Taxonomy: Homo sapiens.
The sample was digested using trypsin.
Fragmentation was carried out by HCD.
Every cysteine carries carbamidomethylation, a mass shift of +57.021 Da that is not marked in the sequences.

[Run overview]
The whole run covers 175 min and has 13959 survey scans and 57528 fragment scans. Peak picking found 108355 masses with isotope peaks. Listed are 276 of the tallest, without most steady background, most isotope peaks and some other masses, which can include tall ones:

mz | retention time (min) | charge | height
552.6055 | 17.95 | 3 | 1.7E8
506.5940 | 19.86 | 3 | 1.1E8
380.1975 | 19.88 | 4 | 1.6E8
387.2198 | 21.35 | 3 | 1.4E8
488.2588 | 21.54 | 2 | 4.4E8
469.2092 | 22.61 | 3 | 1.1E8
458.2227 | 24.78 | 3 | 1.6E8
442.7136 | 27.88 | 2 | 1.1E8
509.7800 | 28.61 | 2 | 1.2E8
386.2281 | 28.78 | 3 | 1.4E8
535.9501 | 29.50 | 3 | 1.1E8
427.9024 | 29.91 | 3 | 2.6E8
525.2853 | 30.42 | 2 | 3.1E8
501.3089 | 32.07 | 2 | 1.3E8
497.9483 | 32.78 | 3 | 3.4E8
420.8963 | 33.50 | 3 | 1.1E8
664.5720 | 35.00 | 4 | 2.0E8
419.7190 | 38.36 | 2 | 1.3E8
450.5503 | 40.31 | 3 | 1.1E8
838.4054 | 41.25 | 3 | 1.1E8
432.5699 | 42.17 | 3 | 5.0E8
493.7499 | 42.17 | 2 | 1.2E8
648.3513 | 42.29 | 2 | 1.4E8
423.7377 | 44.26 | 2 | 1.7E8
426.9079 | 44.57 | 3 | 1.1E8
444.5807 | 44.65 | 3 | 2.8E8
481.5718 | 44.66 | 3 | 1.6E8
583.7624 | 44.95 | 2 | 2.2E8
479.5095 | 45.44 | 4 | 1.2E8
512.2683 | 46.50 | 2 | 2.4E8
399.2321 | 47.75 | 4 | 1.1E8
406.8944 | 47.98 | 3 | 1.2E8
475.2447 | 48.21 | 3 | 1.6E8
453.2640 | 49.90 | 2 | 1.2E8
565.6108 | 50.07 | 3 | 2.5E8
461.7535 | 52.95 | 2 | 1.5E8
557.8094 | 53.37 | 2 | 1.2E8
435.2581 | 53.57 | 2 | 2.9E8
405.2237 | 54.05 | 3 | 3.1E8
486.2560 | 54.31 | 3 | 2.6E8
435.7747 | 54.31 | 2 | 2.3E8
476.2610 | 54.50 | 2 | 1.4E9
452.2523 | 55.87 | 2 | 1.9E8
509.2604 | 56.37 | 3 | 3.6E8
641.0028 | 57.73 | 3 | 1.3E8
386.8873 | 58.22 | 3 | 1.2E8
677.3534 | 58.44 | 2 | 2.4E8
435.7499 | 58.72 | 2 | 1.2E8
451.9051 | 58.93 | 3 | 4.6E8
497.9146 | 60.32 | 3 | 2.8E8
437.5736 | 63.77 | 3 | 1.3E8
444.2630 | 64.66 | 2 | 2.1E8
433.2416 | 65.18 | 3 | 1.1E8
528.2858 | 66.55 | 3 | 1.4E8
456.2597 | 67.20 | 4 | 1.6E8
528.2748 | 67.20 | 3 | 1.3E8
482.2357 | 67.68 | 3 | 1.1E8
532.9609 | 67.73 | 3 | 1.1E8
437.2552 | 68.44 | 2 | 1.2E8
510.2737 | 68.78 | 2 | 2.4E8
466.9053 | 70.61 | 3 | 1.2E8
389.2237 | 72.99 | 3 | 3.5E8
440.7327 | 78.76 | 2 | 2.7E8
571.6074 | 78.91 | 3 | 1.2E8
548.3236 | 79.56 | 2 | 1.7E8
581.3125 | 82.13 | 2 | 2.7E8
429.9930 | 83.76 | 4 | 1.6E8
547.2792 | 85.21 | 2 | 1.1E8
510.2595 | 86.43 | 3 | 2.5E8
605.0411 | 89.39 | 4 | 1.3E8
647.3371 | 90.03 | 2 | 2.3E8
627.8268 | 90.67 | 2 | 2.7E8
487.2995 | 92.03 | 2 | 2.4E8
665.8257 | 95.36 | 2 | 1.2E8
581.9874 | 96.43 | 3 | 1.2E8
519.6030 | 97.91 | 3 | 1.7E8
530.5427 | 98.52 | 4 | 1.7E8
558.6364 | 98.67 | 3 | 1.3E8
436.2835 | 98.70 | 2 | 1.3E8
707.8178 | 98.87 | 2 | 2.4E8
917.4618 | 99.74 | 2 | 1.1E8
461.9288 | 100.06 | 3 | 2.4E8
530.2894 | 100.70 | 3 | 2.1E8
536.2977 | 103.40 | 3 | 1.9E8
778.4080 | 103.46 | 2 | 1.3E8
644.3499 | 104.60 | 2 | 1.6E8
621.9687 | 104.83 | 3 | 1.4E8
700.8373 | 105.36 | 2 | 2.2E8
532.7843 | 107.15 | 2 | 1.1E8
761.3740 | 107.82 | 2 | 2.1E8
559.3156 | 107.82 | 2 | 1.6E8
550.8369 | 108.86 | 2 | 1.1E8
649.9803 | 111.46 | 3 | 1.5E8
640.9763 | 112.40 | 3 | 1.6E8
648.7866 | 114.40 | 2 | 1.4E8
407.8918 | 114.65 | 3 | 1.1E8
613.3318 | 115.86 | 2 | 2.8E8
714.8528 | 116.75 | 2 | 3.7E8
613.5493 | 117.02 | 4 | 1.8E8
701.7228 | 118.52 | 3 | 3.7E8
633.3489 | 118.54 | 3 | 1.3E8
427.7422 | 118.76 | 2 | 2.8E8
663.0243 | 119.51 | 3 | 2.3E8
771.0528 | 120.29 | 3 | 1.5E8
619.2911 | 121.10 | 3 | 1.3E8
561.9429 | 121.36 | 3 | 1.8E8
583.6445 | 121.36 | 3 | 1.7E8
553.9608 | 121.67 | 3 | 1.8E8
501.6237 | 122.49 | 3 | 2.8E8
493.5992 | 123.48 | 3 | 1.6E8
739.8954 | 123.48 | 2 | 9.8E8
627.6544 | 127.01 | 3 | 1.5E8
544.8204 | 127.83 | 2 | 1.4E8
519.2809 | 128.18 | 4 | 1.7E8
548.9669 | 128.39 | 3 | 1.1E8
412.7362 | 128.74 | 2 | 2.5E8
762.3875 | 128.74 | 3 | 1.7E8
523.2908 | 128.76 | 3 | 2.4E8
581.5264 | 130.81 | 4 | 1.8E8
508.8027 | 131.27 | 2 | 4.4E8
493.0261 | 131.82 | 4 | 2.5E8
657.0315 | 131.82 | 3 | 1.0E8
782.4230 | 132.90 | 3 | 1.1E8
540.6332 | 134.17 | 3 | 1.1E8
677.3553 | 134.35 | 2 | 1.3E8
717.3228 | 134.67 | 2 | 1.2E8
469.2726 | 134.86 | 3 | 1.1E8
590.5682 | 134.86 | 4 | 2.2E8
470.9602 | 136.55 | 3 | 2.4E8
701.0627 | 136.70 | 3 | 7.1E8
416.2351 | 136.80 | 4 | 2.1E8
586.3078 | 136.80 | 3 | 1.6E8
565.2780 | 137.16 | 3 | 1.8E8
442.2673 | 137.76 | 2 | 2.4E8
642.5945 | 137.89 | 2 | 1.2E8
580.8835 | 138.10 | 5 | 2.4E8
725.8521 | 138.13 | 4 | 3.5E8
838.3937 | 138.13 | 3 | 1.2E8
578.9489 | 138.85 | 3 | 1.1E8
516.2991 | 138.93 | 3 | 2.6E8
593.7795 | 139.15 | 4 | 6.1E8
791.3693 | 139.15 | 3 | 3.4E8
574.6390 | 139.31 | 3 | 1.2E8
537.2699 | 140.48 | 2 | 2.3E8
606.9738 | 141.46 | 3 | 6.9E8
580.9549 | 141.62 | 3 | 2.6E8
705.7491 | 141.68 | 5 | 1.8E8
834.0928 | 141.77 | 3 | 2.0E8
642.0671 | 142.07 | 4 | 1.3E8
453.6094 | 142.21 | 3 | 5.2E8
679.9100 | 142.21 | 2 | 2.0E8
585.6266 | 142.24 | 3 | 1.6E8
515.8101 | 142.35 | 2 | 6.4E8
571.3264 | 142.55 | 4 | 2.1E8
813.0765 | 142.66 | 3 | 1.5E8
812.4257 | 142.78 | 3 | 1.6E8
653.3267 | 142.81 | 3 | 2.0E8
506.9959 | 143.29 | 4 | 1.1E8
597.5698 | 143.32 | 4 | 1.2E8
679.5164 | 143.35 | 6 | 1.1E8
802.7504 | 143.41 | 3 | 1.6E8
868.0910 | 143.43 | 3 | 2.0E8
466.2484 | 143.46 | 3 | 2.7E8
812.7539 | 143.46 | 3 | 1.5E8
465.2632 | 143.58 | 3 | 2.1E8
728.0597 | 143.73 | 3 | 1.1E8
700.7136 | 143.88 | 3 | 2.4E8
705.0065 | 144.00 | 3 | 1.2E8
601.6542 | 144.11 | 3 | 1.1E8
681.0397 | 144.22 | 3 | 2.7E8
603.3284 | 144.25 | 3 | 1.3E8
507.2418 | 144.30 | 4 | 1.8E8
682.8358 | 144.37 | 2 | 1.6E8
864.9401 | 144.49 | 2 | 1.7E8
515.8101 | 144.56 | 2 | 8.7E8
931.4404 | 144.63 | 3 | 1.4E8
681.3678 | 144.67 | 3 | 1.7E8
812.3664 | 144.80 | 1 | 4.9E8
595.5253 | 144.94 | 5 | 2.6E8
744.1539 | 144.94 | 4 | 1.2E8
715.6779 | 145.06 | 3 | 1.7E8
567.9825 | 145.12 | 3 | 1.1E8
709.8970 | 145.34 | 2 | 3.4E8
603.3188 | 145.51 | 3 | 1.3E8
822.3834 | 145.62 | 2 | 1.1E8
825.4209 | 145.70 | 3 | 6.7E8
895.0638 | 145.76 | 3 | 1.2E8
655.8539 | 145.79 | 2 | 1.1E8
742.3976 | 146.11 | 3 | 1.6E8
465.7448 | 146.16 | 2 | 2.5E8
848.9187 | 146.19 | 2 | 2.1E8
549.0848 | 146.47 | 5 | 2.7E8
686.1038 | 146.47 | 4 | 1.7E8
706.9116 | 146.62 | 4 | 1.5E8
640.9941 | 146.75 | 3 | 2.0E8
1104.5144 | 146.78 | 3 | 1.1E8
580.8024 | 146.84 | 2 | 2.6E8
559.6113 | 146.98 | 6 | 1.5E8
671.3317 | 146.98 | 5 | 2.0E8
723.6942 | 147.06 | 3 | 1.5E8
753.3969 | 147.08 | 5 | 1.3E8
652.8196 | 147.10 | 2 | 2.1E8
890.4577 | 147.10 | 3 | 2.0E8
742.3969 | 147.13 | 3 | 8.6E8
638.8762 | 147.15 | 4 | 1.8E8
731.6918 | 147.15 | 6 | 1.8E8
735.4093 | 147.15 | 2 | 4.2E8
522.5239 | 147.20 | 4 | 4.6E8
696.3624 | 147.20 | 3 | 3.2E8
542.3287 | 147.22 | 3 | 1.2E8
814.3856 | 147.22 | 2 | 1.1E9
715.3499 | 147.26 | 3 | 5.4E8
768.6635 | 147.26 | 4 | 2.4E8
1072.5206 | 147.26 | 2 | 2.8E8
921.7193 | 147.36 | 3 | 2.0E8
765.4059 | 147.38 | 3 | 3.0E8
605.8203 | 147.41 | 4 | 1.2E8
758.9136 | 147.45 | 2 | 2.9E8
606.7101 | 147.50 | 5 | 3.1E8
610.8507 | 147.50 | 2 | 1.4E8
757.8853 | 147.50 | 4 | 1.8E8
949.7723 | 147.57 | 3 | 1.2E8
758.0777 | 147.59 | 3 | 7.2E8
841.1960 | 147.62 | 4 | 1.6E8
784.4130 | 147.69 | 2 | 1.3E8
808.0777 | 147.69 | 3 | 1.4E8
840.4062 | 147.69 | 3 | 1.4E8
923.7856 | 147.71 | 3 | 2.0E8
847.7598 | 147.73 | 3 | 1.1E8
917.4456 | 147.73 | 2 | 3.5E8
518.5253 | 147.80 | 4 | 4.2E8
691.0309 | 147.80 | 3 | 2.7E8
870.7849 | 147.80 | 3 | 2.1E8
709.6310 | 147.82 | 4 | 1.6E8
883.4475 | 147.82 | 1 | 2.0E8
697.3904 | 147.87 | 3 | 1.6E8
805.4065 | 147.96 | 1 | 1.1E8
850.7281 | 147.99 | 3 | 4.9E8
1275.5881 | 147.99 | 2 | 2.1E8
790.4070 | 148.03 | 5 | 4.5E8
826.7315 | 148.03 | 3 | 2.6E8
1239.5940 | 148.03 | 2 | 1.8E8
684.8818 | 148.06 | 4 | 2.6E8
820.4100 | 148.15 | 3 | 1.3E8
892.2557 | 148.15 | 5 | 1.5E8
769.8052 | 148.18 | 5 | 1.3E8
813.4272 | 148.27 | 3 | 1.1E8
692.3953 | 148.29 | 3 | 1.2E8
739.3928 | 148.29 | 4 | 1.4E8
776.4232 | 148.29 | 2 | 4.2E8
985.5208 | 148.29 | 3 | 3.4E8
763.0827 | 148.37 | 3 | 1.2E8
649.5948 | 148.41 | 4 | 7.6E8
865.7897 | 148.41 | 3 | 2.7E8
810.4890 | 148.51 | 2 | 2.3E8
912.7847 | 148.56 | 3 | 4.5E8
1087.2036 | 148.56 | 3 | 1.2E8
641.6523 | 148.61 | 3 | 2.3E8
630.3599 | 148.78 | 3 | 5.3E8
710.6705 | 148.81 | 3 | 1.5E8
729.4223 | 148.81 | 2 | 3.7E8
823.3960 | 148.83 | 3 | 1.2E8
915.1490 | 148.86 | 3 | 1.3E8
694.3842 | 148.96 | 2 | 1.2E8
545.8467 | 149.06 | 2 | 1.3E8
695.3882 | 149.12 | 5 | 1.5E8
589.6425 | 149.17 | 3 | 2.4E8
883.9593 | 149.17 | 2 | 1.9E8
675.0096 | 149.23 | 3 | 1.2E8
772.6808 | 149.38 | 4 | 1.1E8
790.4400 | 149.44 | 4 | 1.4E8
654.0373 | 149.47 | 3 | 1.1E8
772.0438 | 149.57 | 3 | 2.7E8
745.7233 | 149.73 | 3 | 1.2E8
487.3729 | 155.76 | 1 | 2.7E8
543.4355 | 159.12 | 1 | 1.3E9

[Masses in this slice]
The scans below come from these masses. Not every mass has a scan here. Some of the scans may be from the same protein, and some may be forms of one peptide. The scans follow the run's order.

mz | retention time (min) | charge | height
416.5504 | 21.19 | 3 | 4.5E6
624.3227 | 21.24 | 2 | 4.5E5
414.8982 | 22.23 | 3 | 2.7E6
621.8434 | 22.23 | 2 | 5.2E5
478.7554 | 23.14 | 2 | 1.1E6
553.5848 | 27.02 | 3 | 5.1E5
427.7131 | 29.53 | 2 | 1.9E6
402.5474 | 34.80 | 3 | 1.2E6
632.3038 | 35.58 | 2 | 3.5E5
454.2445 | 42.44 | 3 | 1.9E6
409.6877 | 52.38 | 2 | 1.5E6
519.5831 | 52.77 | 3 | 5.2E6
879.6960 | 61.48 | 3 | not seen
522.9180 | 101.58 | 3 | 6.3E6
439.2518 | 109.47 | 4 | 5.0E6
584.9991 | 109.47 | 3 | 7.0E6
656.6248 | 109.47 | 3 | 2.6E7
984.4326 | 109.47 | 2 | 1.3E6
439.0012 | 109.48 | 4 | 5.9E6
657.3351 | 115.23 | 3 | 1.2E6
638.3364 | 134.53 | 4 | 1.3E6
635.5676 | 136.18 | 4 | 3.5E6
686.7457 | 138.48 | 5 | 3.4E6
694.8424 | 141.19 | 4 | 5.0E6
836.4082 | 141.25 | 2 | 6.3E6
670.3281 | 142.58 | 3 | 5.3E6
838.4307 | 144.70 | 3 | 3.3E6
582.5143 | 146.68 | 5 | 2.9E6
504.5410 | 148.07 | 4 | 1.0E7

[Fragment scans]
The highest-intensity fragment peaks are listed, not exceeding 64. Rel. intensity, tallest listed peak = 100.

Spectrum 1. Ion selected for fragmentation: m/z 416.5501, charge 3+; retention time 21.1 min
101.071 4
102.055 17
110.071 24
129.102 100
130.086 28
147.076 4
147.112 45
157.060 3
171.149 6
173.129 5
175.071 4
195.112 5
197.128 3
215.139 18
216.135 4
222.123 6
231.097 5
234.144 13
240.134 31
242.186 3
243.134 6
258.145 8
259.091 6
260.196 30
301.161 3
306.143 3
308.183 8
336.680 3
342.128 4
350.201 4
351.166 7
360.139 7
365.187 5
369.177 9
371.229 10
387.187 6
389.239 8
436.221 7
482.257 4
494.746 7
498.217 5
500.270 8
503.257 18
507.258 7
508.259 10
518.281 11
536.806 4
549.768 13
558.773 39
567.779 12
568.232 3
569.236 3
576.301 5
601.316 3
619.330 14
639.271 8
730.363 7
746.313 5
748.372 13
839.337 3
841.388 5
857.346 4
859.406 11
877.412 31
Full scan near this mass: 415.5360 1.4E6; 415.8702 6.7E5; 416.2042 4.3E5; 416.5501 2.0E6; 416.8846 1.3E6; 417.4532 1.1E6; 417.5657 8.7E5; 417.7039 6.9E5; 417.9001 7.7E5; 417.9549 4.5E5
Rank 1: LEKEETEELK [99%]
What each peak is: 102.055 = imm(E), 129.102 = y1-H2O, 130.086 = y1-NH3, 147.112 = y1, 215.139 = a2, 231.097 = ET internal, 240.134 = EK-H2O internal, 242.186 = y2-H2O, 243.134 = b2, 258.145 = EK internal, 259.091 = EE internal, 260.196 = y2, 301.161 = y5-H2O++, 342.128 = EET-H2O internal, 360.139 = EET internal, 369.177 = EKE-H2O internal, 371.229 = b3, 387.187 = EKE internal, 389.239 = y3, 482.257 = b4-H2O, 494.746 = y8-NH3++, 500.270 = b4, 503.257 = y8++, 518.281 = y4, 558.773 = y9-H2O++, 567.779 = y9++, 601.316 = y5-H2O, 619.330 = y5, 730.363 = b6, 748.372 = y6, 841.388 = b7-H2O, 859.406 = b7, 877.412 = y7

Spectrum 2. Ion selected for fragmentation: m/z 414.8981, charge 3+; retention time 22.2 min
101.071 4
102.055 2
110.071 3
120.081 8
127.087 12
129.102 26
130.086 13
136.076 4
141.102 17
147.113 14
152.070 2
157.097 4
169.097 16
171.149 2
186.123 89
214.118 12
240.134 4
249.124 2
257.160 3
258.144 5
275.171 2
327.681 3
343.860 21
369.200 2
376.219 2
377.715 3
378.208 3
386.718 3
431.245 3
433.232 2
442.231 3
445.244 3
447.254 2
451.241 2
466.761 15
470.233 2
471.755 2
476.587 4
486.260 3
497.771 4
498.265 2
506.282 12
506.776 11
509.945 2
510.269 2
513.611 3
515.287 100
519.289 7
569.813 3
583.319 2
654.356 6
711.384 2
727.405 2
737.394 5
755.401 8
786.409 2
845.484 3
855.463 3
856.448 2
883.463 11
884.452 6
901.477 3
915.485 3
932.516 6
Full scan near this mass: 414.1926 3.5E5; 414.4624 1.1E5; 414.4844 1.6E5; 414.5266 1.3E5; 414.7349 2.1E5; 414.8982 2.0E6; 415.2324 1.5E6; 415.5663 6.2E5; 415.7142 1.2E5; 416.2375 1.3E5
Rank 1: NVPSERIATQK [99%]
What each peak is: 101.071 = imm(Q), 102.055 = imm(E), 129.102 = y1-H2O, 130.086 = y1-NH3, 147.113 = y1, 186.123 = a2, 214.118 = b2, 257.160 = y2-H2O, 258.144 = y2-NH3, 275.171 = y2, 343.860 = y9+++, 376.219 = y3, 447.254 = y4, 466.761 = y8++, 470.233 = PSER internal, 506.282 = y9-H2O++, 506.776 = y9-NH3++, 515.287 = y9++, 583.319 = PSERI internal, 654.356 = PSERIA internal, 845.484 = y7, 915.485 = y8-NH3, 932.516 = y8

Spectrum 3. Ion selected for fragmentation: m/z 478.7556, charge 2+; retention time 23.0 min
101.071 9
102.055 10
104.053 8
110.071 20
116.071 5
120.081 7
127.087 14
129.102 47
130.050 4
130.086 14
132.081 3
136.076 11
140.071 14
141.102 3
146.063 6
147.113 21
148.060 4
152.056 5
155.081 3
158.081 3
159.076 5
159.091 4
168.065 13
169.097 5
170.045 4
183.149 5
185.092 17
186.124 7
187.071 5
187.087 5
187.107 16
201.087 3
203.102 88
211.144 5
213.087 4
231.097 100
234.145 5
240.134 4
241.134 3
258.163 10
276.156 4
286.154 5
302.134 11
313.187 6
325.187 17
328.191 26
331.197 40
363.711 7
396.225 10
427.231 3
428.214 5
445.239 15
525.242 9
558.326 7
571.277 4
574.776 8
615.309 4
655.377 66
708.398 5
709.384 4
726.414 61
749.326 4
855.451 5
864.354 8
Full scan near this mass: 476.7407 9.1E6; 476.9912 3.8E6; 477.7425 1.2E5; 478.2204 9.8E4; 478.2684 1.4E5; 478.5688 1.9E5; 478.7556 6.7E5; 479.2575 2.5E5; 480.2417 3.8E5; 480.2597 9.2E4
Rank 1: TEAPLNPSK [99%]
What each peak is: 102.055 = imm(E), 129.102 = y1-H2O, 130.086 = y1-NH3, 141.102 = AP-CO internal, 147.113 = y1, 169.097 = AP internal, 183.149 = PL-CO internal, 185.092 = PS internal, 201.087 = EA internal, 203.102 = a2, 211.144 = PL internal, 213.087 = b2-H2O, 231.097 = b2, 234.145 = y2, 302.134 = b3, 313.187 = y3-H2O, 325.187 = PLN internal, 328.191 = y6++, 331.197 = y3, 363.711 = y7++, 396.225 = APLN internal, 427.231 = y4-H2O, 428.214 = y4-NH3, 445.239 = y4, 558.326 = y5, 655.377 = y6, 708.398 = y7-H2O, 709.384 = y7-NH3, 726.414 = y7, 855.451 = y8

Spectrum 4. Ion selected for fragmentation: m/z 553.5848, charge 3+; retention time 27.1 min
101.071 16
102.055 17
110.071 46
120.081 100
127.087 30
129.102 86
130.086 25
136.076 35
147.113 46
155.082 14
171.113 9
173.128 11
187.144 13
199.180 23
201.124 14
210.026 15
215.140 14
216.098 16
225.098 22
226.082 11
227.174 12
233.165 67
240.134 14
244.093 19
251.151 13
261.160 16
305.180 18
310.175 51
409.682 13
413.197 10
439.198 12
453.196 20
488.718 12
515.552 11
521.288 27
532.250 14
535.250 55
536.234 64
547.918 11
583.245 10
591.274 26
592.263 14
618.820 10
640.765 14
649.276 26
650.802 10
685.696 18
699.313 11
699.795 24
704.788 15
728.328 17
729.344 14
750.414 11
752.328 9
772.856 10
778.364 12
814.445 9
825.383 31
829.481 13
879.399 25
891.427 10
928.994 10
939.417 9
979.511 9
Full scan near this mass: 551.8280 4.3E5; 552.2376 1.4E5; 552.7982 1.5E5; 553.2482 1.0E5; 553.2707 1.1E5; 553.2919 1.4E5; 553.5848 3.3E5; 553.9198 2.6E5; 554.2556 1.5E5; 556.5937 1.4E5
Rank 1: LFTNEDNPHGNDSAK [99%]
What each peak is: 102.055 = imm(E), 110.071 = imm(H), 120.081 = imm(F), 129.102 = y1-H2O, 130.086 = y1-NH3, 147.113 = y1, 201.124 = y2-NH3, 233.165 = a2, 261.160 = b2, 305.180 = y3, 413.197 = y8++, 547.918 = parent-NH3+++, 583.245 = y11-H2O++, 591.274 = y6, 592.263 = y11++, 640.765 = y12-NH3++, 649.276 = y12++, 699.795 = y13++, 728.328 = y7, 825.383 = y8, 939.417 = y9

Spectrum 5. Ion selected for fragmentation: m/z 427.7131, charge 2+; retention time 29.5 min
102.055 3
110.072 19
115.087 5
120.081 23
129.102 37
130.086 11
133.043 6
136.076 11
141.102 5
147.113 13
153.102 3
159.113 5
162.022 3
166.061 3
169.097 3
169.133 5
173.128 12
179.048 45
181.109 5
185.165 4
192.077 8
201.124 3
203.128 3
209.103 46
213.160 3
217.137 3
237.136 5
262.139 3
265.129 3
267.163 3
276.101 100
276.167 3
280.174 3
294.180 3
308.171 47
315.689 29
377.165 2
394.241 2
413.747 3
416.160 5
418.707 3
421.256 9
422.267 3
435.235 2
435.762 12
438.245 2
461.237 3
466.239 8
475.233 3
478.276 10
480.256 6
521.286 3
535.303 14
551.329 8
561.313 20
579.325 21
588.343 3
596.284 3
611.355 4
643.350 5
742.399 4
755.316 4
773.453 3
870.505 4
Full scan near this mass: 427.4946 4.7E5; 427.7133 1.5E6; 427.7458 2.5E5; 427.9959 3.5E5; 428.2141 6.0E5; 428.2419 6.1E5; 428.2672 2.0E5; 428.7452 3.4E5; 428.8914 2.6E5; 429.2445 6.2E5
Rank 1: AHVIGTPC [99%]
What each peak is: 110.072 = imm(H), 133.043 = imm(C(cam)), 179.048 = y1, 181.109 = a2, 185.165 = VI-CO internal, 209.103 = b2, 213.160 = VI internal, 237.136 = HV internal, 276.101 = y2, 280.174 = a3, 308.171 = b3, 416.160 = y4-H2O, 418.707 = parent-H2O++, 421.256 = b4, 478.276 = b5, 551.329 = a6, 561.313 = b6-H2O, 579.325 = b6

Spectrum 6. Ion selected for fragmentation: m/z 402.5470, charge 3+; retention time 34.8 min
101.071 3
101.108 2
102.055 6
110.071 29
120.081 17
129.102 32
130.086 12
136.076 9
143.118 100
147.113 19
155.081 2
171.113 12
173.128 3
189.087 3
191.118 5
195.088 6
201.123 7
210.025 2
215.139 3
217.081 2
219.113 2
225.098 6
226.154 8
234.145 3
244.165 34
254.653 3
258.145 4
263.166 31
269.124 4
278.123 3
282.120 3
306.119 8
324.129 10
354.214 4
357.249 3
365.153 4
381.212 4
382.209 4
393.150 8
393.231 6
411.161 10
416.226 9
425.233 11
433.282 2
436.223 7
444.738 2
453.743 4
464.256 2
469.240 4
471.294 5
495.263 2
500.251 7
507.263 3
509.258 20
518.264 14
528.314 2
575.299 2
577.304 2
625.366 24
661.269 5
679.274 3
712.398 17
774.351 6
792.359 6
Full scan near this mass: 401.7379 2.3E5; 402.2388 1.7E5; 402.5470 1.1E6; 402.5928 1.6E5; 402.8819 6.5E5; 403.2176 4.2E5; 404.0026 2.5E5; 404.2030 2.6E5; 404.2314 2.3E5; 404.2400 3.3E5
Rank 1: GIEGHSPGNLPK [99%]
What each peak is: 101.108 = imm(K), 102.055 = imm(E), 110.071 = imm(H), 129.102 = y1-H2O, 130.086 = y1-NH3, 143.118 = a2, 147.113 = y1, 155.081 = PG internal, 171.113 = b2, 195.088 = GH internal, 225.098 = HS internal, 226.154 = y2-H2O, 244.165 = y2, 269.124 = PGN internal, 282.120 = GHS internal, 306.119 = EGH-H2O internal, 324.129 = EGH internal, 357.249 = y3, 382.209 = PGNL internal, 411.161 = EGHS internal, 416.226 = y8-H2O++, 425.233 = y8++, 444.738 = y9-H2O++, 453.743 = y9++, 471.294 = y4, 509.258 = y10-H2O++, 518.264 = y10++, 528.314 = y5, 625.366 = y6, 712.398 = y7

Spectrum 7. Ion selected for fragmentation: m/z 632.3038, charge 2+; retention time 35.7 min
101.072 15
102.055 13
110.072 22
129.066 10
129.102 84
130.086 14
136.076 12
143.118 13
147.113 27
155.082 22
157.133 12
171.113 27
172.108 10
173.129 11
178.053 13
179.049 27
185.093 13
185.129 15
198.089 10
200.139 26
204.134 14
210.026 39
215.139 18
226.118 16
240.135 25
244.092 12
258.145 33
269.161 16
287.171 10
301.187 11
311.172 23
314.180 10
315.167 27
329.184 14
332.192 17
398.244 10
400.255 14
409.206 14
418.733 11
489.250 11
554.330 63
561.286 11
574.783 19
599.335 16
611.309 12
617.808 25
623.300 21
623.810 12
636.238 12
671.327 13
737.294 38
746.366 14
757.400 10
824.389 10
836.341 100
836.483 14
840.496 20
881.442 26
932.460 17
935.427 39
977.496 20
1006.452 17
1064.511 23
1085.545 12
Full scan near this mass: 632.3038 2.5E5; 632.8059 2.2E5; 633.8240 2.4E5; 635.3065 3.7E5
Rank 1: LGSAVVTRGDEC [98%]
What each peak is: 102.055 = imm(E), 143.118 = a2, 171.113 = b2, 179.049 = y1, 240.135 = b3-H2O, 258.145 = b3, 301.187 = a4, 311.172 = b4-H2O, 315.167 = GSAV internal, 329.184 = b4, 623.300 = parent-H2O++, 636.238 = y5, 737.294 = y6, 836.341 = y7, 935.427 = y8, 1006.452 = y9, 1085.545 = b11

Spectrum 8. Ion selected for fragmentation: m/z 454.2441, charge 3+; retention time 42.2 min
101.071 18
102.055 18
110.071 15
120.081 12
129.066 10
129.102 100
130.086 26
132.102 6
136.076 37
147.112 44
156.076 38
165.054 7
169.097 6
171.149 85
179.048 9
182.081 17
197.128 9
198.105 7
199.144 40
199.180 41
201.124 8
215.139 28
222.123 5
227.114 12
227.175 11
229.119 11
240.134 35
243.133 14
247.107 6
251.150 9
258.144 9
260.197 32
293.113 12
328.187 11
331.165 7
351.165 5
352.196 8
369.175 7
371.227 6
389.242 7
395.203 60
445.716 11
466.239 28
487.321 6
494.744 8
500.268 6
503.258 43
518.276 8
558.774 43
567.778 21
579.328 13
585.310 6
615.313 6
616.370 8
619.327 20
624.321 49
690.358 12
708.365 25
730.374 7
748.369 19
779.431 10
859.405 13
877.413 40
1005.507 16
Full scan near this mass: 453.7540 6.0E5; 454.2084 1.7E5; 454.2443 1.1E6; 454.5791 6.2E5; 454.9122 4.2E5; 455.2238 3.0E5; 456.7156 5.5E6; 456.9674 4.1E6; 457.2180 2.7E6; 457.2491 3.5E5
Relative to scan 1, this peptide measures about 113.08 Da heavier. The peaks in common include scan 1's y2, y3, y4, y5, y6, y7, y8++ and y9++.
Rank 1: ILEKEETEELK [99%]
What each peak is: 102.055 = imm(E), 129.102 = y1-H2O, 130.086 = y1-NH3, 147.112 = y1, 199.180 = a2, 227.175 = b2, 260.197 = y2, 371.227 = y3-H2O, 389.242 = y3, 494.744 = y8-NH3++, 500.268 = y4-H2O, 503.258 = y8++, 518.276 = y4, 558.774 = y9-H2O++, 567.778 = y9++, 615.313 = y10-H2O++, 619.327 = y5, 624.321 = y10++, 748.369 = y6, 859.405 = y7-H2O, 877.413 = y7, 1005.507 = y8

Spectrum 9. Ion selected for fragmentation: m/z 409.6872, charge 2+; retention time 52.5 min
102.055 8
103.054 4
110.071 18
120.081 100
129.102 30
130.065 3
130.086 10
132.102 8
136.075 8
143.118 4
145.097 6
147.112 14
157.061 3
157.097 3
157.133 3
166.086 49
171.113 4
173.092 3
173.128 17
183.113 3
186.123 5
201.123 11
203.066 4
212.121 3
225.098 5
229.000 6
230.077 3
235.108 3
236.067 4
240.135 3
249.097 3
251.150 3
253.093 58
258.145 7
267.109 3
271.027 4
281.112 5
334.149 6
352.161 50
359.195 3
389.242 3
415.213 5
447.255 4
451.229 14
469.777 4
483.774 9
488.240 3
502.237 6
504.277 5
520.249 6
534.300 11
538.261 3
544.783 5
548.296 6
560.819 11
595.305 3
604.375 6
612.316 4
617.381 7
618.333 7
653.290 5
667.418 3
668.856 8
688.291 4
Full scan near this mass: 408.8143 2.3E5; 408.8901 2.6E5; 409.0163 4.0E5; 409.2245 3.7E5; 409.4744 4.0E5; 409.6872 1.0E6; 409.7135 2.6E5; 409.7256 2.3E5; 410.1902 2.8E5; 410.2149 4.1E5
Rank 1: DHVVSDF [95%]
What each peak is: 110.071 = imm(H), 120.081 = imm(F), 166.086 = y1, 203.066 = SD internal, 225.098 = a2, 253.093 = b2, 281.112 = y2, 334.149 = b3-H2O, 352.161 = b3, 451.229 = b4, 520.249 = b5-H2O, 538.261 = b5, 653.290 = b6

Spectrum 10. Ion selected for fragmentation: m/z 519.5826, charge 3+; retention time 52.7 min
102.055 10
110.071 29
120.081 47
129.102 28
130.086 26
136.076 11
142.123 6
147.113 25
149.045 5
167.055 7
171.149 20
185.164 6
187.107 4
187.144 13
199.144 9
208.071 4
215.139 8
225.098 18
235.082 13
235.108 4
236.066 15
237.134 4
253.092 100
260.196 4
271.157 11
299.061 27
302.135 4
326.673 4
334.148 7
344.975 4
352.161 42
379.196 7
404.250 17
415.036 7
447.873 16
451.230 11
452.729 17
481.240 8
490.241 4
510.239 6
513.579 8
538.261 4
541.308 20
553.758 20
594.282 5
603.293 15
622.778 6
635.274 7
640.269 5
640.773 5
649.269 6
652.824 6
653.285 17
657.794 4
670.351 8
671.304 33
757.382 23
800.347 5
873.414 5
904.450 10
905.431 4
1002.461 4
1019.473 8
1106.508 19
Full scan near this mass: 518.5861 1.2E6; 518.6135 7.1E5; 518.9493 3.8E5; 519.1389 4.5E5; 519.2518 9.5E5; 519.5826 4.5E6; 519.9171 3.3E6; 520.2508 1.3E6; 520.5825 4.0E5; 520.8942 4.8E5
Relative to scan 9, this peptide measures about 738.37 Da heavier. Shared peaks include that scan's b2, b3, b4, b5 and b6. Shifted by that mass: that scan's y1 to 904.450 (y8 here), y2 to 1019.473 (y9 here).
Rank 1: DHVVSDFSEHGSLK [99%]
What each peak is: 102.055 = imm(E), 110.071 = imm(H), 120.081 = imm(F), 129.102 = y1-H2O, 130.086 = y1-NH3, 147.113 = y1, 171.149 = VV-CO internal, 187.107 = VS internal, 199.144 = VV internal, 225.098 = a2, 235.082 = b2-H2O, 235.108 = FS internal, 237.134 = HV internal, 253.092 = b2, 260.196 = y2, 271.157 = y5++, 302.135 = VSD internal, 326.673 = y6-H2O++, 334.148 = b3-H2O, 352.161 = b3, 379.196 = y7++, 404.250 = y4, 451.230 = b4, 452.729 = y8++, 481.240 = y13+++, 510.239 = y9++, 513.579 = parent-H2O+++, 538.261 = b5, 541.308 = y5, 553.758 = y10++, 594.282 = y11-H2O++, 603.293 = y11++, 635.274 = b6-H2O, 640.269 = b12-H2O++, 640.773 = b12-H2O++ M+1, 649.269 = b12++, 652.824 = y12++, 653.285 = b6, 670.351 = y6, 757.382 = y7, 904.450 = y8, 1019.473 = y9, 1106.508 = y10

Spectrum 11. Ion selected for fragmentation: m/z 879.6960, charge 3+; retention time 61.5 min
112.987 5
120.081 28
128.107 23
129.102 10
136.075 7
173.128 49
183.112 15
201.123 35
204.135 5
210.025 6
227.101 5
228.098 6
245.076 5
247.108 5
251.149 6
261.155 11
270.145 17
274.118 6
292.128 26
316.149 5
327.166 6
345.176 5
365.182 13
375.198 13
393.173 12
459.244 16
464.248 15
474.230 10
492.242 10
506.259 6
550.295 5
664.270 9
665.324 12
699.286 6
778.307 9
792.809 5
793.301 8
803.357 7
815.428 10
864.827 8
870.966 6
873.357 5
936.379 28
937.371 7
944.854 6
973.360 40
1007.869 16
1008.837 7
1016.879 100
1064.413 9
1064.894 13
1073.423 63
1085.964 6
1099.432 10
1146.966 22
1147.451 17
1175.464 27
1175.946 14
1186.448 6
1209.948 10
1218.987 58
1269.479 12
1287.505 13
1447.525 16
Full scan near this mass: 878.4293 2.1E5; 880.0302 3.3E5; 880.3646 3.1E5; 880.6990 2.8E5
Rank 1: VTSGFISGCSGHCTSYGTNCENGGK [99%]
What each peak is: 120.081 = imm(F), 129.102 = y1-H2O, 136.075 = imm(Y), 173.128 = a2, 183.112 = b2-H2O, 201.123 = b2, 204.135 = y2, 261.155 = y3, 270.145 = b3-H2O, 274.118 = SGF-H2O internal, 292.128 = SGF internal, 327.166 = b4-H2O, 345.176 = b4, 375.198 = y4, 393.173 = TSGF internal, 464.248 = a5, 474.230 = b5-H2O, 492.242 = b5, 664.270 = y6, 778.307 = y7, 792.809 = y14++, 864.827 = y16++, 936.379 = y9, 944.854 = y17++, 973.360 = y18++, 1007.869 = y19-H2O++, 1016.879 = y19++, 1064.413 = y20-H2O++, 1064.894 = y20-NH3++, 1073.423 = y20++, 1099.432 = y10, 1146.966 = y21++, 1175.464 = y22++, 1218.987 = y23++, 1287.505 = y12

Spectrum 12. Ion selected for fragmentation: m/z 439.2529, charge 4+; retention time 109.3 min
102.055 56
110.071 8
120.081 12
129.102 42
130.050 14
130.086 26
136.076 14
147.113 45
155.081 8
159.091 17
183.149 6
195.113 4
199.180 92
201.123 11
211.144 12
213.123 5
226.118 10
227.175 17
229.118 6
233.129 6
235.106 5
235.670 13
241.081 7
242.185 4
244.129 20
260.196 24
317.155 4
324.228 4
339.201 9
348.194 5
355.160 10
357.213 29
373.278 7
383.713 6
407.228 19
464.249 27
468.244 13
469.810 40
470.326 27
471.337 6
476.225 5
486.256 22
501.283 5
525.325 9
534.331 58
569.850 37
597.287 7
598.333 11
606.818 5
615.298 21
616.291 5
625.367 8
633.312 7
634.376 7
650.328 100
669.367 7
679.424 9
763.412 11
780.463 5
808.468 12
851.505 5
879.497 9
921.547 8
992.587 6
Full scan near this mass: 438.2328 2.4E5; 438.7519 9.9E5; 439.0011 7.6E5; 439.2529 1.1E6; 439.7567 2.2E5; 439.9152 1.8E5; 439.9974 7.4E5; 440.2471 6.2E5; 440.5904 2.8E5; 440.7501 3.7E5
Rank 1: KDLEEAEGRLAAPLLK picked at isotope +1 [99%]
What each peak is: 102.055 = imm(E), 129.102 = y1-H2O, 130.086 = y1-NH3, 147.113 = y1, 183.149 = PL-CO internal, 199.180 = LL-CO internal, 201.123 = DL-CO internal, 211.144 = PL internal, 226.118 = b2-H2O, 227.175 = LL internal, 229.118 = DL internal, 235.670 = y4++, 242.185 = y2-H2O, 244.129 = b2, 260.196 = y2, 324.228 = PLL internal, 339.201 = b3-H2O, 357.213 = b3, 373.278 = y3, 468.244 = b4-H2O, 469.810 = y9++, 486.256 = b4, 525.325 = y10-H2O++, 534.331 = y10++, 569.850 = y11++, 597.287 = b5-H2O, 606.818 = b11++, 615.298 = b5, 625.367 = y12-H2O++, 634.376 = y12++

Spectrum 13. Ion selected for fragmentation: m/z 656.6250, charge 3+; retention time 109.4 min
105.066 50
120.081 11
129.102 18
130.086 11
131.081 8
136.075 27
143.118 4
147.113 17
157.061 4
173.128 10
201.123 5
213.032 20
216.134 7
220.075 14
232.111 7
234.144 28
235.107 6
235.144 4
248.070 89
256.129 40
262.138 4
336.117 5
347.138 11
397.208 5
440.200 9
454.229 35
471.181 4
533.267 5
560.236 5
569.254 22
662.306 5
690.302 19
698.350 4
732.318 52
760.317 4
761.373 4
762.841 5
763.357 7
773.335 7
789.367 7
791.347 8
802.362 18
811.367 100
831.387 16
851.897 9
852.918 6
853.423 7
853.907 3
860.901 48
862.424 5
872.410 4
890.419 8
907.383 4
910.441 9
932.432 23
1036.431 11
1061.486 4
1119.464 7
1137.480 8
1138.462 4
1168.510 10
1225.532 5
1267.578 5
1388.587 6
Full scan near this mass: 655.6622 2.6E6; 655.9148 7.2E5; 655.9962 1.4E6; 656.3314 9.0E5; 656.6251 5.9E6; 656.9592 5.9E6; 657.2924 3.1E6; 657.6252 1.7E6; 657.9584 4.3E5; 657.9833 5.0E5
Rank 1: SCVPRCFETVYDGYSK [99%]
What each peak is: 120.081 = imm(F), 129.102 = y1-H2O, 130.086 = y1-NH3, 136.075 = imm(Y), 147.113 = y1, 173.128 = TV-CO internal, 201.123 = TV internal, 216.134 = y2-H2O, 220.075 = a2, 234.144 = y2, 248.070 = b2, 336.117 = YDG internal, 347.138 = b3, 397.208 = y3, 454.229 = y4, 560.236 = b9-H2O++, 569.254 = y5, 690.302 = PRCFE internal, 732.318 = y6, 760.317 = b6, 762.841 = y12++, 791.347 = PRCFET internal, 802.362 = y13-H2O++, 811.367 = y13++, 831.387 = y7, 851.897 = y14-H2O++, 860.901 = y14++, 907.383 = b7, 932.432 = y8, 1036.431 = b8, 1061.486 = y9, 1119.464 = b9-H2O, 1137.480 = b9

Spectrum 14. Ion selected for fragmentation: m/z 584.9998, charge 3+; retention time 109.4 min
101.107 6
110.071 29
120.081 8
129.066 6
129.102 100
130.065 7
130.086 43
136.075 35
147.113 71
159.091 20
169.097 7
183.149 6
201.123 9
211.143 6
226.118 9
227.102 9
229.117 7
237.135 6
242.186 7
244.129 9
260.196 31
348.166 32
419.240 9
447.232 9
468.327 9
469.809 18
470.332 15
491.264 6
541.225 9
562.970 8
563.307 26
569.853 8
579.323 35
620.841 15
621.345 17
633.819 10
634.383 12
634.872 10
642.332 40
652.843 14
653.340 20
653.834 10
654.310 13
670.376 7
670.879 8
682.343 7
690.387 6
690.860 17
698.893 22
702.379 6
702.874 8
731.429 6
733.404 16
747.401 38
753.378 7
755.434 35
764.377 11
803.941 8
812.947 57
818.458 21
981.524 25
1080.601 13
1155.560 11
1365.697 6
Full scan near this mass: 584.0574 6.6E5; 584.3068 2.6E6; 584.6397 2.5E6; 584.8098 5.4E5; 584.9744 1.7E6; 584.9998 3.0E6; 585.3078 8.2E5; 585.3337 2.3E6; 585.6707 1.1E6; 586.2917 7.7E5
Rank 1: KDLEEAEGRLAAPLLK [99%]
What each peak is: 101.107 = a1, 129.102 = y1-H2O, 130.086 = y1-NH3, 147.113 = y1, 169.097 = AP internal, 183.149 = PL-CO internal, 201.123 = DL-CO internal, 211.143 = PL internal, 226.118 = b2-H2O, 227.102 = b2-NH3, 229.117 = DL internal, 242.186 = y2-H2O, 244.129 = b2, 260.196 = y2, 469.809 = y9++, 470.332 = y4, 569.853 = y11++, 579.323 = parent-NH3+++, 633.819 = b12-NH3++, 642.332 = b12++, 682.343 = b13-NH3++, 690.860 = b13++, 698.893 = y13++, 747.401 = b14++, 755.434 = y14++, 803.941 = b15++, 812.947 = y15++

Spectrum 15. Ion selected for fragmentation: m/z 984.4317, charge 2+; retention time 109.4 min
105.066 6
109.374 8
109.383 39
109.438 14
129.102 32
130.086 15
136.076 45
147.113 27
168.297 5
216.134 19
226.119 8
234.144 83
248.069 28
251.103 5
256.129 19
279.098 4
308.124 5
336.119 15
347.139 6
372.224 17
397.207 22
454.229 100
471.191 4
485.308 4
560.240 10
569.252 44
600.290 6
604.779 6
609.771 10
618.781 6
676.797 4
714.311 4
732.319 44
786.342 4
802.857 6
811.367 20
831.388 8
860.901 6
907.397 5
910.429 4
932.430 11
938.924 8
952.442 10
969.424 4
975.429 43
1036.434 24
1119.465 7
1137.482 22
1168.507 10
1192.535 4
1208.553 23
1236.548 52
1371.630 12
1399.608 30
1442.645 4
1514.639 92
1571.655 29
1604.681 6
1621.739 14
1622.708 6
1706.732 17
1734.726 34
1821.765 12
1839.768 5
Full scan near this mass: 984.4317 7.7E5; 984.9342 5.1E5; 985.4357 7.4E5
Same neutral mass as scan 13, in a different charge state and at about the same time. The peaks in common include that scan's y3, y4, y5, y6, y7, y8, y13++ and y14++.
Rank 1: SCVPRCFETVYDGYSK [99%]
What each peak is: 129.102 = y1-H2O, 130.086 = y1-NH3, 136.076 = imm(Y), 147.113 = y1, 216.134 = y2-H2O, 234.144 = y2, 248.069 = b2, 251.103 = YS internal, 279.098 = YD internal, 308.124 = GYS internal, 336.119 = YDG internal, 347.139 = b3, 397.207 = y3, 454.229 = y4, 560.240 = b9-H2O++, 569.252 = y5, 600.290 = b5, 604.779 = y10++, 609.771 = b10-H2O++, 618.781 = b10++, 714.311 = y6-H2O, 732.319 = y6, 786.342 = b13++, 802.857 = y13-NH3++, 811.367 = y13++, 831.388 = y7, 860.901 = y14++, 907.397 = b7, 932.430 = y8, 975.429 = parent-H2O++, 1036.434 = b8, 1119.465 = b9-H2O, 1137.482 = b9, 1208.553 = y10, 1236.548 = b10, 1399.608 = b11, 1514.639 = b12, 1571.655 = b13, 1621.739 = y13, 1706.732 = a14, 1734.726 = b14, 1821.765 = b15

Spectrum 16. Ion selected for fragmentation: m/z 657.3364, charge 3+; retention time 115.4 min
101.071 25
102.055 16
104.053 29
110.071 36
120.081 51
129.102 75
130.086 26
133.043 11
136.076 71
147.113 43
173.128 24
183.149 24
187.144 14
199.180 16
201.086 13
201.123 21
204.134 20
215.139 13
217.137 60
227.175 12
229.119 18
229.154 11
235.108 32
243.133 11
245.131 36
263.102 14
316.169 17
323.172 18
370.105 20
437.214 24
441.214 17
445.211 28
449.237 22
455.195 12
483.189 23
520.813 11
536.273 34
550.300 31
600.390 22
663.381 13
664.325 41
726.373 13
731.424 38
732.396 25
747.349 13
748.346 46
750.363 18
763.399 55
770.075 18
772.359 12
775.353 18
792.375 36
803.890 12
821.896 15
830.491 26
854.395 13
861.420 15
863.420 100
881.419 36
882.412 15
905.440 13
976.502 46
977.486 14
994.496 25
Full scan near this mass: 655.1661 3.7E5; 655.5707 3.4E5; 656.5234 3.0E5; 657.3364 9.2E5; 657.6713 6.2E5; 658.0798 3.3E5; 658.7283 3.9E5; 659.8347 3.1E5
Rank 1: MLAEPPQNLIAQSQSGTGK [99%]
What each peak is: 101.071 = imm(Q), 102.055 = imm(E), 104.053 = imm(M), 129.102 = y1-H2O, 130.086 = y1-NH3, 147.113 = y1, 199.180 = LI-CO internal, 201.086 = AE internal, 204.134 = y2, 217.137 = a2, 227.175 = LI internal, 245.131 = b2, 316.169 = b3, 323.172 = PPQ internal, 437.214 = PPQN internal, 445.211 = b4, 449.237 = y5, 550.300 = PPQNL internal, 663.381 = PPQNLI internal, 664.325 = y7, 763.399 = y15++, 775.353 = y8-NH3, 792.375 = y8, 863.420 = y9, 881.419 = b8, 976.502 = y10, 994.496 = b9

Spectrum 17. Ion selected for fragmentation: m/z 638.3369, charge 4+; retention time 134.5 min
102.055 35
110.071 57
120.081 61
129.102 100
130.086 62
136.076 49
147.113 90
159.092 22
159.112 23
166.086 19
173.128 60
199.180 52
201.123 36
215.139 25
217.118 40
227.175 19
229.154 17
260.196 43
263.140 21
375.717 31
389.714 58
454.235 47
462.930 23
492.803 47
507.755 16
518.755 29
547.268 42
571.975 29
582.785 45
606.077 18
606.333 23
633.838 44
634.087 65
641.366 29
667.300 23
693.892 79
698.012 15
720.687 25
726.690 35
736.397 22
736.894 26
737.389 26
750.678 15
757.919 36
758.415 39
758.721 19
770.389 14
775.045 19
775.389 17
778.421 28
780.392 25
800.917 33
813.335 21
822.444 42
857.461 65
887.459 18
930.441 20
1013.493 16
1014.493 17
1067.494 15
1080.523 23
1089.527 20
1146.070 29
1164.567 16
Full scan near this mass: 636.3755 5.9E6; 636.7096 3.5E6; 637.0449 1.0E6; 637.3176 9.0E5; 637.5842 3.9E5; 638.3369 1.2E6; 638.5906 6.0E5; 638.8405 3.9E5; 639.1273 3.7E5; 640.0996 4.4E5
Rank 1: EIRLEHEEGAPCTAIREVSLLK [90%]
What each peak is: 102.055 = a1, 110.071 = imm(H), 129.102 = y1-H2O, 130.086 = y1-NH3, 147.113 = y1, 173.128 = SL-CO internal, 199.180 = LL-CO internal, 201.123 = SL internal, 215.139 = a2, 227.175 = LL internal, 260.196 = y2, 389.714 = b6++, 454.235 = b7++, 462.930 = y12+++, 518.755 = b8++, 547.268 = b9++, 582.785 = b10++, 606.077 = y21++++, 606.333 = y21++++ M+1, 633.838 = parent-H2O++++, 634.087 = parent-NH3++++, 641.366 = b5, 693.892 = y12++, 726.690 = b19+++, 757.919 = y14++, 758.415 = y14++ M+1, 778.421 = b6, 822.444 = y15++, 1080.523 = b19-H2O++, 1089.527 = b19++, 1146.070 = b20++, 1164.567 = b10

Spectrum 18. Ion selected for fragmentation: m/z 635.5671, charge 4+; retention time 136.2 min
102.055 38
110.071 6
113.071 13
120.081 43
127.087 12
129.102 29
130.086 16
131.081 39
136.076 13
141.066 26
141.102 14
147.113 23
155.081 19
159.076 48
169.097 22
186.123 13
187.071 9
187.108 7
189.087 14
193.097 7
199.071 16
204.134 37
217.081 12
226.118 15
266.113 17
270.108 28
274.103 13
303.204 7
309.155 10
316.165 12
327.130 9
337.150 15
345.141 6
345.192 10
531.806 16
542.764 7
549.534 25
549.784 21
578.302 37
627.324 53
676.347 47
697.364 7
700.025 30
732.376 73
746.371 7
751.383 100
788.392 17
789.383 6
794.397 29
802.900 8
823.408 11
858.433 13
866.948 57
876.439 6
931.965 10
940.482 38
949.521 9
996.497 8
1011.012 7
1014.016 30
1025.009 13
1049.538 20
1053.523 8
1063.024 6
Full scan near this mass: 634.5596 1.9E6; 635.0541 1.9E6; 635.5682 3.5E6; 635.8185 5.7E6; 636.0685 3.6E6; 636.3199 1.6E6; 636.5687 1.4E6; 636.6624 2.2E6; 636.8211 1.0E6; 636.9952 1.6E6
Rank 1: ASEGPAFFPGRCAEIFARGQSVGK [99%]
What each peak is: 102.055 = imm(E), 120.081 = imm(F), 127.087 = GP-CO internal, 129.102 = y1-H2O, 130.086 = y1-NH3, 131.081 = a2, 141.066 = b2-H2O, 141.102 = PA-CO internal, 147.113 = y1, 155.081 = GP internal, 159.076 = b2, 169.097 = PA internal, 186.123 = y2-H2O, 187.071 = EG internal, 187.108 = y2-NH3, 189.087 = SE-CO internal, 199.071 = SE-H2O internal, 204.134 = y2, 217.081 = SE internal, 226.118 = GPA internal, 270.108 = b3-H2O, 274.103 = SEG internal, 303.204 = y3, 316.165 = PAF internal, 327.130 = b4-H2O, 345.141 = b4, 531.806 = y10++, 578.302 = y16+++, 627.324 = y17+++, 676.347 = y18+++, 700.025 = y19+++, 732.376 = y20+++, 751.383 = y21+++, 794.397 = y22+++, 823.408 = y23+++, 858.433 = y16-NH3++, 866.948 = y16++, 931.965 = y17-NH3++, 940.482 = y17++, 949.521 = y9, 1014.016 = y18++, 1049.538 = y19++

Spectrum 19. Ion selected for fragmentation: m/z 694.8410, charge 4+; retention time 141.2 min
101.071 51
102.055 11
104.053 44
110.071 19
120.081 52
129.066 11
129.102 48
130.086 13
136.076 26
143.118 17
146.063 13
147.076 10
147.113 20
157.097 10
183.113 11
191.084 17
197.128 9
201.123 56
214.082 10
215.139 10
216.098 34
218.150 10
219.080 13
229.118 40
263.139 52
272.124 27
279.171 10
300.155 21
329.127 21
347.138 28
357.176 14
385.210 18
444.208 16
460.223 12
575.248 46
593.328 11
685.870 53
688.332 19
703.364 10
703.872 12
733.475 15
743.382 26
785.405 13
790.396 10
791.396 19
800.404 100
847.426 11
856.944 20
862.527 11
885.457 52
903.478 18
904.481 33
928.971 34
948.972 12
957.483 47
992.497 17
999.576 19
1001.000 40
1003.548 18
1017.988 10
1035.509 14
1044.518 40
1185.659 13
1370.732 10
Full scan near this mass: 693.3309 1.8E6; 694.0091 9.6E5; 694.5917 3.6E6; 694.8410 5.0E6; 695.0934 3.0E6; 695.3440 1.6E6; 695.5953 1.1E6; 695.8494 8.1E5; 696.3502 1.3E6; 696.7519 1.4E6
Rank 1: MSQIDISSGSGLNDGQWHEVRFLAK picked at isotope +1 [99%]
What each peak is: 101.071 = imm(Q), 102.055 = imm(E), 104.053 = imm(M), 110.071 = imm(H), 120.081 = imm(F), 129.102 = y1-H2O, 130.086 = y1-NH3, 147.113 = y1, 191.084 = a2, 201.123 = y2-NH3, 216.098 = SQ internal, 218.150 = y2, 219.080 = b2, 229.118 = ID internal, 329.127 = b3-H2O, 347.138 = b3, 357.176 = QID internal, 444.208 = SQID internal, 460.223 = b4, 575.248 = b5, 593.328 = y9++, 685.870 = y11++, 688.332 = b6, 733.475 = y6, 743.382 = y12++, 791.396 = y13-H2O++, 800.404 = y13++, 856.944 = y14++, 885.457 = y15++, 928.971 = y16++, 948.972 = y17-NH3++, 957.483 = y17++, 999.576 = y8, 1001.000 = y18++, 1035.509 = y19-H2O++, 1044.518 = y19++, 1185.659 = y9, 1370.732 = y11

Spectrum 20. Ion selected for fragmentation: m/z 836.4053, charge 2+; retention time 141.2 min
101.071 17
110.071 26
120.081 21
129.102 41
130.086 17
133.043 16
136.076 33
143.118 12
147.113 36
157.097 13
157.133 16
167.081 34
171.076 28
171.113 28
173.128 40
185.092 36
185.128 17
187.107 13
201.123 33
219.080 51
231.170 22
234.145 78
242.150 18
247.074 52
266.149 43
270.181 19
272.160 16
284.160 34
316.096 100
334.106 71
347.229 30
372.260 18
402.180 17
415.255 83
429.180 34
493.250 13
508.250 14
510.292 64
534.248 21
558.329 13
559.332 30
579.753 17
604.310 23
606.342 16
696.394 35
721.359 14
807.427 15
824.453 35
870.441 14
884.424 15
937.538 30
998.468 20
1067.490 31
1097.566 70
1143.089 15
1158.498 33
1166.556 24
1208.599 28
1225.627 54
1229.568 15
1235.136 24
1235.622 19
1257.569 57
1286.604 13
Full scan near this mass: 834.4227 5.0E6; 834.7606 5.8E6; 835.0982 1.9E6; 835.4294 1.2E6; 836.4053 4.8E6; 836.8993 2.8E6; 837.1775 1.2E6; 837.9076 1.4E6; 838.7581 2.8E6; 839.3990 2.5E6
Rank 1: DMSIQCIQSVYISK [99%]
What each peak is: 101.071 = imm(Q), 129.102 = y1-H2O, 130.086 = y1-NH3, 133.043 = imm(C(cam)), 136.076 = imm(Y), 147.113 = y1, 173.128 = SI-CO internal, 187.107 = SV internal, 201.123 = SI internal, 219.080 = a2, 234.145 = y2, 242.150 = IQ internal, 247.074 = b2, 316.096 = b3-H2O, 334.106 = b3, 347.229 = y3, 402.180 = IQC internal, 429.180 = b4-H2O, 510.292 = y4, 604.310 = y10-H2O++, 696.394 = y6, 807.427 = y7-NH3, 824.453 = y7, 937.538 = y8, 1097.566 = y9, 1208.599 = y10-NH3, 1225.627 = y10

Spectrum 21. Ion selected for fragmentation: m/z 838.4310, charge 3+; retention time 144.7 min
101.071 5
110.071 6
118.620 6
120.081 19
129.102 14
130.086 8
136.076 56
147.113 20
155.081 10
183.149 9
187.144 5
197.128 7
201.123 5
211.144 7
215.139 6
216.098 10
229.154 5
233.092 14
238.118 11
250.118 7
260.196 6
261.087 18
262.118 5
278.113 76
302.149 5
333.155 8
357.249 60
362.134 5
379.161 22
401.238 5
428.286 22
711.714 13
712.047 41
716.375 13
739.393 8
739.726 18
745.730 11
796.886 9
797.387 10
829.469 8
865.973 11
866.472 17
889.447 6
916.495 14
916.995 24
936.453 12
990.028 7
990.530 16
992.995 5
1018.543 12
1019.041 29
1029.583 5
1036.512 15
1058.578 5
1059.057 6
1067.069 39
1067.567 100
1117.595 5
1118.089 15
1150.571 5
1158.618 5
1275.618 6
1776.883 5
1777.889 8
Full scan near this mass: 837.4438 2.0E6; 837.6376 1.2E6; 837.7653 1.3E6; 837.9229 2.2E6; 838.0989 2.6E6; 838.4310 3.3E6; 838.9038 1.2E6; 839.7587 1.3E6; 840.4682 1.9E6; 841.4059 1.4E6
Rank 1: YNTPGFTGCLSRVQFNQIAPLK picked at isotope +2 [90%]
What each peak is: 101.071 = imm(Q), 120.081 = imm(F), 129.102 = y1-H2O, 130.086 = y1-NH3, 136.076 = imm(Y), 147.113 = y1, 155.081 = PG internal, 183.149 = PL-CO internal, 201.123 = LS internal, 211.144 = PL internal, 216.098 = NT internal, 250.118 = a2, 260.196 = y2, 261.087 = b2-NH3, 262.118 = FN internal, 278.113 = b2, 302.149 = PGF internal, 357.249 = y3, 362.134 = b3-NH3, 379.161 = b3, 428.286 = y4, 711.714 = y19+++, 712.047 = y19+++ M+1, 865.973 = y15++, 866.472 = y15++ M+1, 916.495 = y16++, 916.995 = y16++ M+1, 990.028 = y17++, 990.530 = y17++ M+1, 1018.543 = y18++, 1019.041 = y18++ M+1, 1067.069 = y19++, 1067.567 = y19++ M+1, 1117.595 = y20++, 1118.089 = y20++ M+1

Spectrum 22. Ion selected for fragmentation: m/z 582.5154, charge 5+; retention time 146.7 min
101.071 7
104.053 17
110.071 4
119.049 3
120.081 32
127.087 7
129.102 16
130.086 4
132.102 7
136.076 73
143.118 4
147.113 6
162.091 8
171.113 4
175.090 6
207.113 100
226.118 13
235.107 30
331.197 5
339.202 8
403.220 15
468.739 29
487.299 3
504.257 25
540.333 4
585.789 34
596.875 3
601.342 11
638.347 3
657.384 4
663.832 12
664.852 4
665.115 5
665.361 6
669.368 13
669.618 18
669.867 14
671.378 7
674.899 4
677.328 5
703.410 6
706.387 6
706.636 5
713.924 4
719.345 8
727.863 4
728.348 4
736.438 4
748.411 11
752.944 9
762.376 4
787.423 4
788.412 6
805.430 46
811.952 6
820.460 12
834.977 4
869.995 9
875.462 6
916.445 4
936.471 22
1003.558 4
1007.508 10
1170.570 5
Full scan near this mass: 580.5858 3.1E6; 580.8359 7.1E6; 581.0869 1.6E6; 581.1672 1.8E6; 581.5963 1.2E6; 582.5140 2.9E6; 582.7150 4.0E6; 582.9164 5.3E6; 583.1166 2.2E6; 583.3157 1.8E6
Rank 1: SFEELRLKPQLLQGVYAMGFNRPSK [99%]
What each peak is: 101.071 = imm(Q), 104.053 = imm(M), 120.081 = imm(F), 129.102 = y1-H2O, 130.086 = y1-NH3, 136.076 = imm(Y), 147.113 = y1, 207.113 = a2, 226.118 = PQ internal, 235.107 = b2, 331.197 = y3, 339.202 = PQL internal, 403.220 = y7++, 468.739 = y8++, 487.299 = y4, 504.257 = y9++, 585.789 = y10++, 601.342 = y5, 663.832 = y12++, 671.378 = b11++, 719.345 = y13-NH3++, 727.863 = y13++, 748.411 = y6, 762.376 = b6, 787.423 = y7-H2O, 805.430 = y7, 811.952 = b14-NH3++, 820.460 = b14++, 869.995 = b15++, 875.462 = b7, 936.471 = y8, 1003.558 = b8, 1007.508 = y9, 1170.570 = y10

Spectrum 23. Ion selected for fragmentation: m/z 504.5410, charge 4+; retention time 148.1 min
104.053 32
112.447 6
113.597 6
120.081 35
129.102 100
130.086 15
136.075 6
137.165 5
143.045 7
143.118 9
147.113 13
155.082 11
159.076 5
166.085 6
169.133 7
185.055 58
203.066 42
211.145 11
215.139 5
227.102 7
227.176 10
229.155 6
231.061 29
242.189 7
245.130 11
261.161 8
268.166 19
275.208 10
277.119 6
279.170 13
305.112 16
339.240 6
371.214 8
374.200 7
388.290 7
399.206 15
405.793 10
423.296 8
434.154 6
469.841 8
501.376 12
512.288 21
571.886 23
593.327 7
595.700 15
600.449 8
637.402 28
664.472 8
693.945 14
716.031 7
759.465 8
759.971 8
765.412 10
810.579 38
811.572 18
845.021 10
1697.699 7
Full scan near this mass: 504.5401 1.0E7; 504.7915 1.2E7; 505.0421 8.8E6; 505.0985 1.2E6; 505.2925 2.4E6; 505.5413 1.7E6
Rank 1: DDPGLMLMGFKPLVLLKK [99%]
What each peak is: 104.053 = imm(M), 120.081 = imm(F), 129.102 = y1-H2O, 130.086 = y1-NH3, 147.113 = y1, 155.082 = PG internal, 203.066 = a2, 211.145 = PL internal, 227.176 = LL internal, 231.061 = b2, 245.130 = LM internal, 268.166 = PGL internal, 275.208 = y2, 339.240 = KPL internal, 388.290 = y3, 399.206 = PGLM internal, 405.793 = y7++, 423.296 = PLVL internal, 469.841 = y8++, 501.376 = y4, 512.288 = PGLML internal, 571.886 = y10++, 595.700 = y16+++, 600.449 = y5, 637.402 = y11++, 664.472 = PLVLLK internal, 693.945 = y12++, 759.465 = y13++, 759.971 = y13++ M+1, 810.579 = y7

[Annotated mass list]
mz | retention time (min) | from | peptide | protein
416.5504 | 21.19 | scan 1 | LEKEETEELK | XRCC6
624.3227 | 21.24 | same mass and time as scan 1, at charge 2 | LEKEETEELK | XRCC6
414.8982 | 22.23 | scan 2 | NVPSERIATQK | MTPAP
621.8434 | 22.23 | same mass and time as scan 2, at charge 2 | NVPSERIATQK | MTPAP
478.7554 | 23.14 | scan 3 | TEAPLNPSK | ACTR1B
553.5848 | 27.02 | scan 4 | LFTNEDNPHGNDSAK | XRCC6
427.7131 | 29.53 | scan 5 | AHVIGTPC | OMG
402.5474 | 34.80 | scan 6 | GIEGHSPGNLPK | ZC2HC1A
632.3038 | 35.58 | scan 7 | LGSAVVTRGDEC | ALDH18A1
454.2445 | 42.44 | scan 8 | ILEKEETEELK | XRCC6
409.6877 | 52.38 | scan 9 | DHVVSDF | ALDH18A1
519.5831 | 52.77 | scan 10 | DHVVSDFSEHGSLK | ALDH18A1
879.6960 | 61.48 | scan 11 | VTSGFISGCSGHCTSYGTNCENGGK | CNTNAP2
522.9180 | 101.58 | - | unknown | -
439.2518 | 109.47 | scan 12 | KDLEEAEGRLAAPLLK picked at isotope +1 | ALDH18A1
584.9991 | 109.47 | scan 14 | KDLEEAEGRLAAPLLK | ALDH18A1
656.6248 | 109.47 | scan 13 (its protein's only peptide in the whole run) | SCVPRCFETVYDGYSK | LYNX1 (rests on one peptide)
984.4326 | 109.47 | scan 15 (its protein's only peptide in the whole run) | SCVPRCFETVYDGYSK | LYNX1 (rests on one peptide)
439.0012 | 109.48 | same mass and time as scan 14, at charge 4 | KDLEEAEGRLAAPLLK | ALDH18A1
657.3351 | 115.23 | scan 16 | MLAEPPQNLIAQSQSGTGK | DDX19A (or a close relative)
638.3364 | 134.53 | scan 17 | EIRLEHEEGAPCTAIREVSLLK | CDK18 (or a close relative)
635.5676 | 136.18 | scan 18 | ASEGPAFFPGRCAEIFARGQSVGK | FARSB
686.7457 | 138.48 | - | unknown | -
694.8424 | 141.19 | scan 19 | MSQIDISSGSGLNDGQWHEVRFLAK picked at isotope +1 | CNTNAP2
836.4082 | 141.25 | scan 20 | DMSIQCIQSVYISK | XRCC6
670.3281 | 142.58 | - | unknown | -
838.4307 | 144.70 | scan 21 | YNTPGFTGCLSRVQFNQIAPLK picked at isotope +2 | CNTNAP2
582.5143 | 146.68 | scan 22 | SFEELRLKPQLLQGVYAMGFNRPSK | DDX19A (or a close relative)
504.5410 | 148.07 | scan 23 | DDPGLMLMGFKPLVLLKK | XRCC6

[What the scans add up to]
- Scans 1, 4, 8, 20 and 23: 5 peptides of X-ray repair cross-complementing protein 6 (XRCC6, P12956). These scans cover residues 61-74, 168-182, 328-338 and 341-358 of its 609 residues.
- Scans 7, 9, 10, 12 and 14: 4 peptides of Delta-1-pyrroline-5-carboxylate synthase (ALDH18A1, P54886). These scans cover residues 77-88, 409-424 and 768-781 of its 795 residues.
- Scans 11, 19 and 21: 3 peptides of Contactin-associated protein-like 2 (CNTNAP2, Q9UHC6). These scans cover residues 442-466, 955-979 and 1170-1191 of its 1331 residues.
- Scans 16 and 22: 2 peptides of ATP-dependent RNA helicase DDX19A (DDX19A, Q9NUU7). These scans cover residues 92-116 and 125-143 of its 478 residues. Each could also come from a close relative.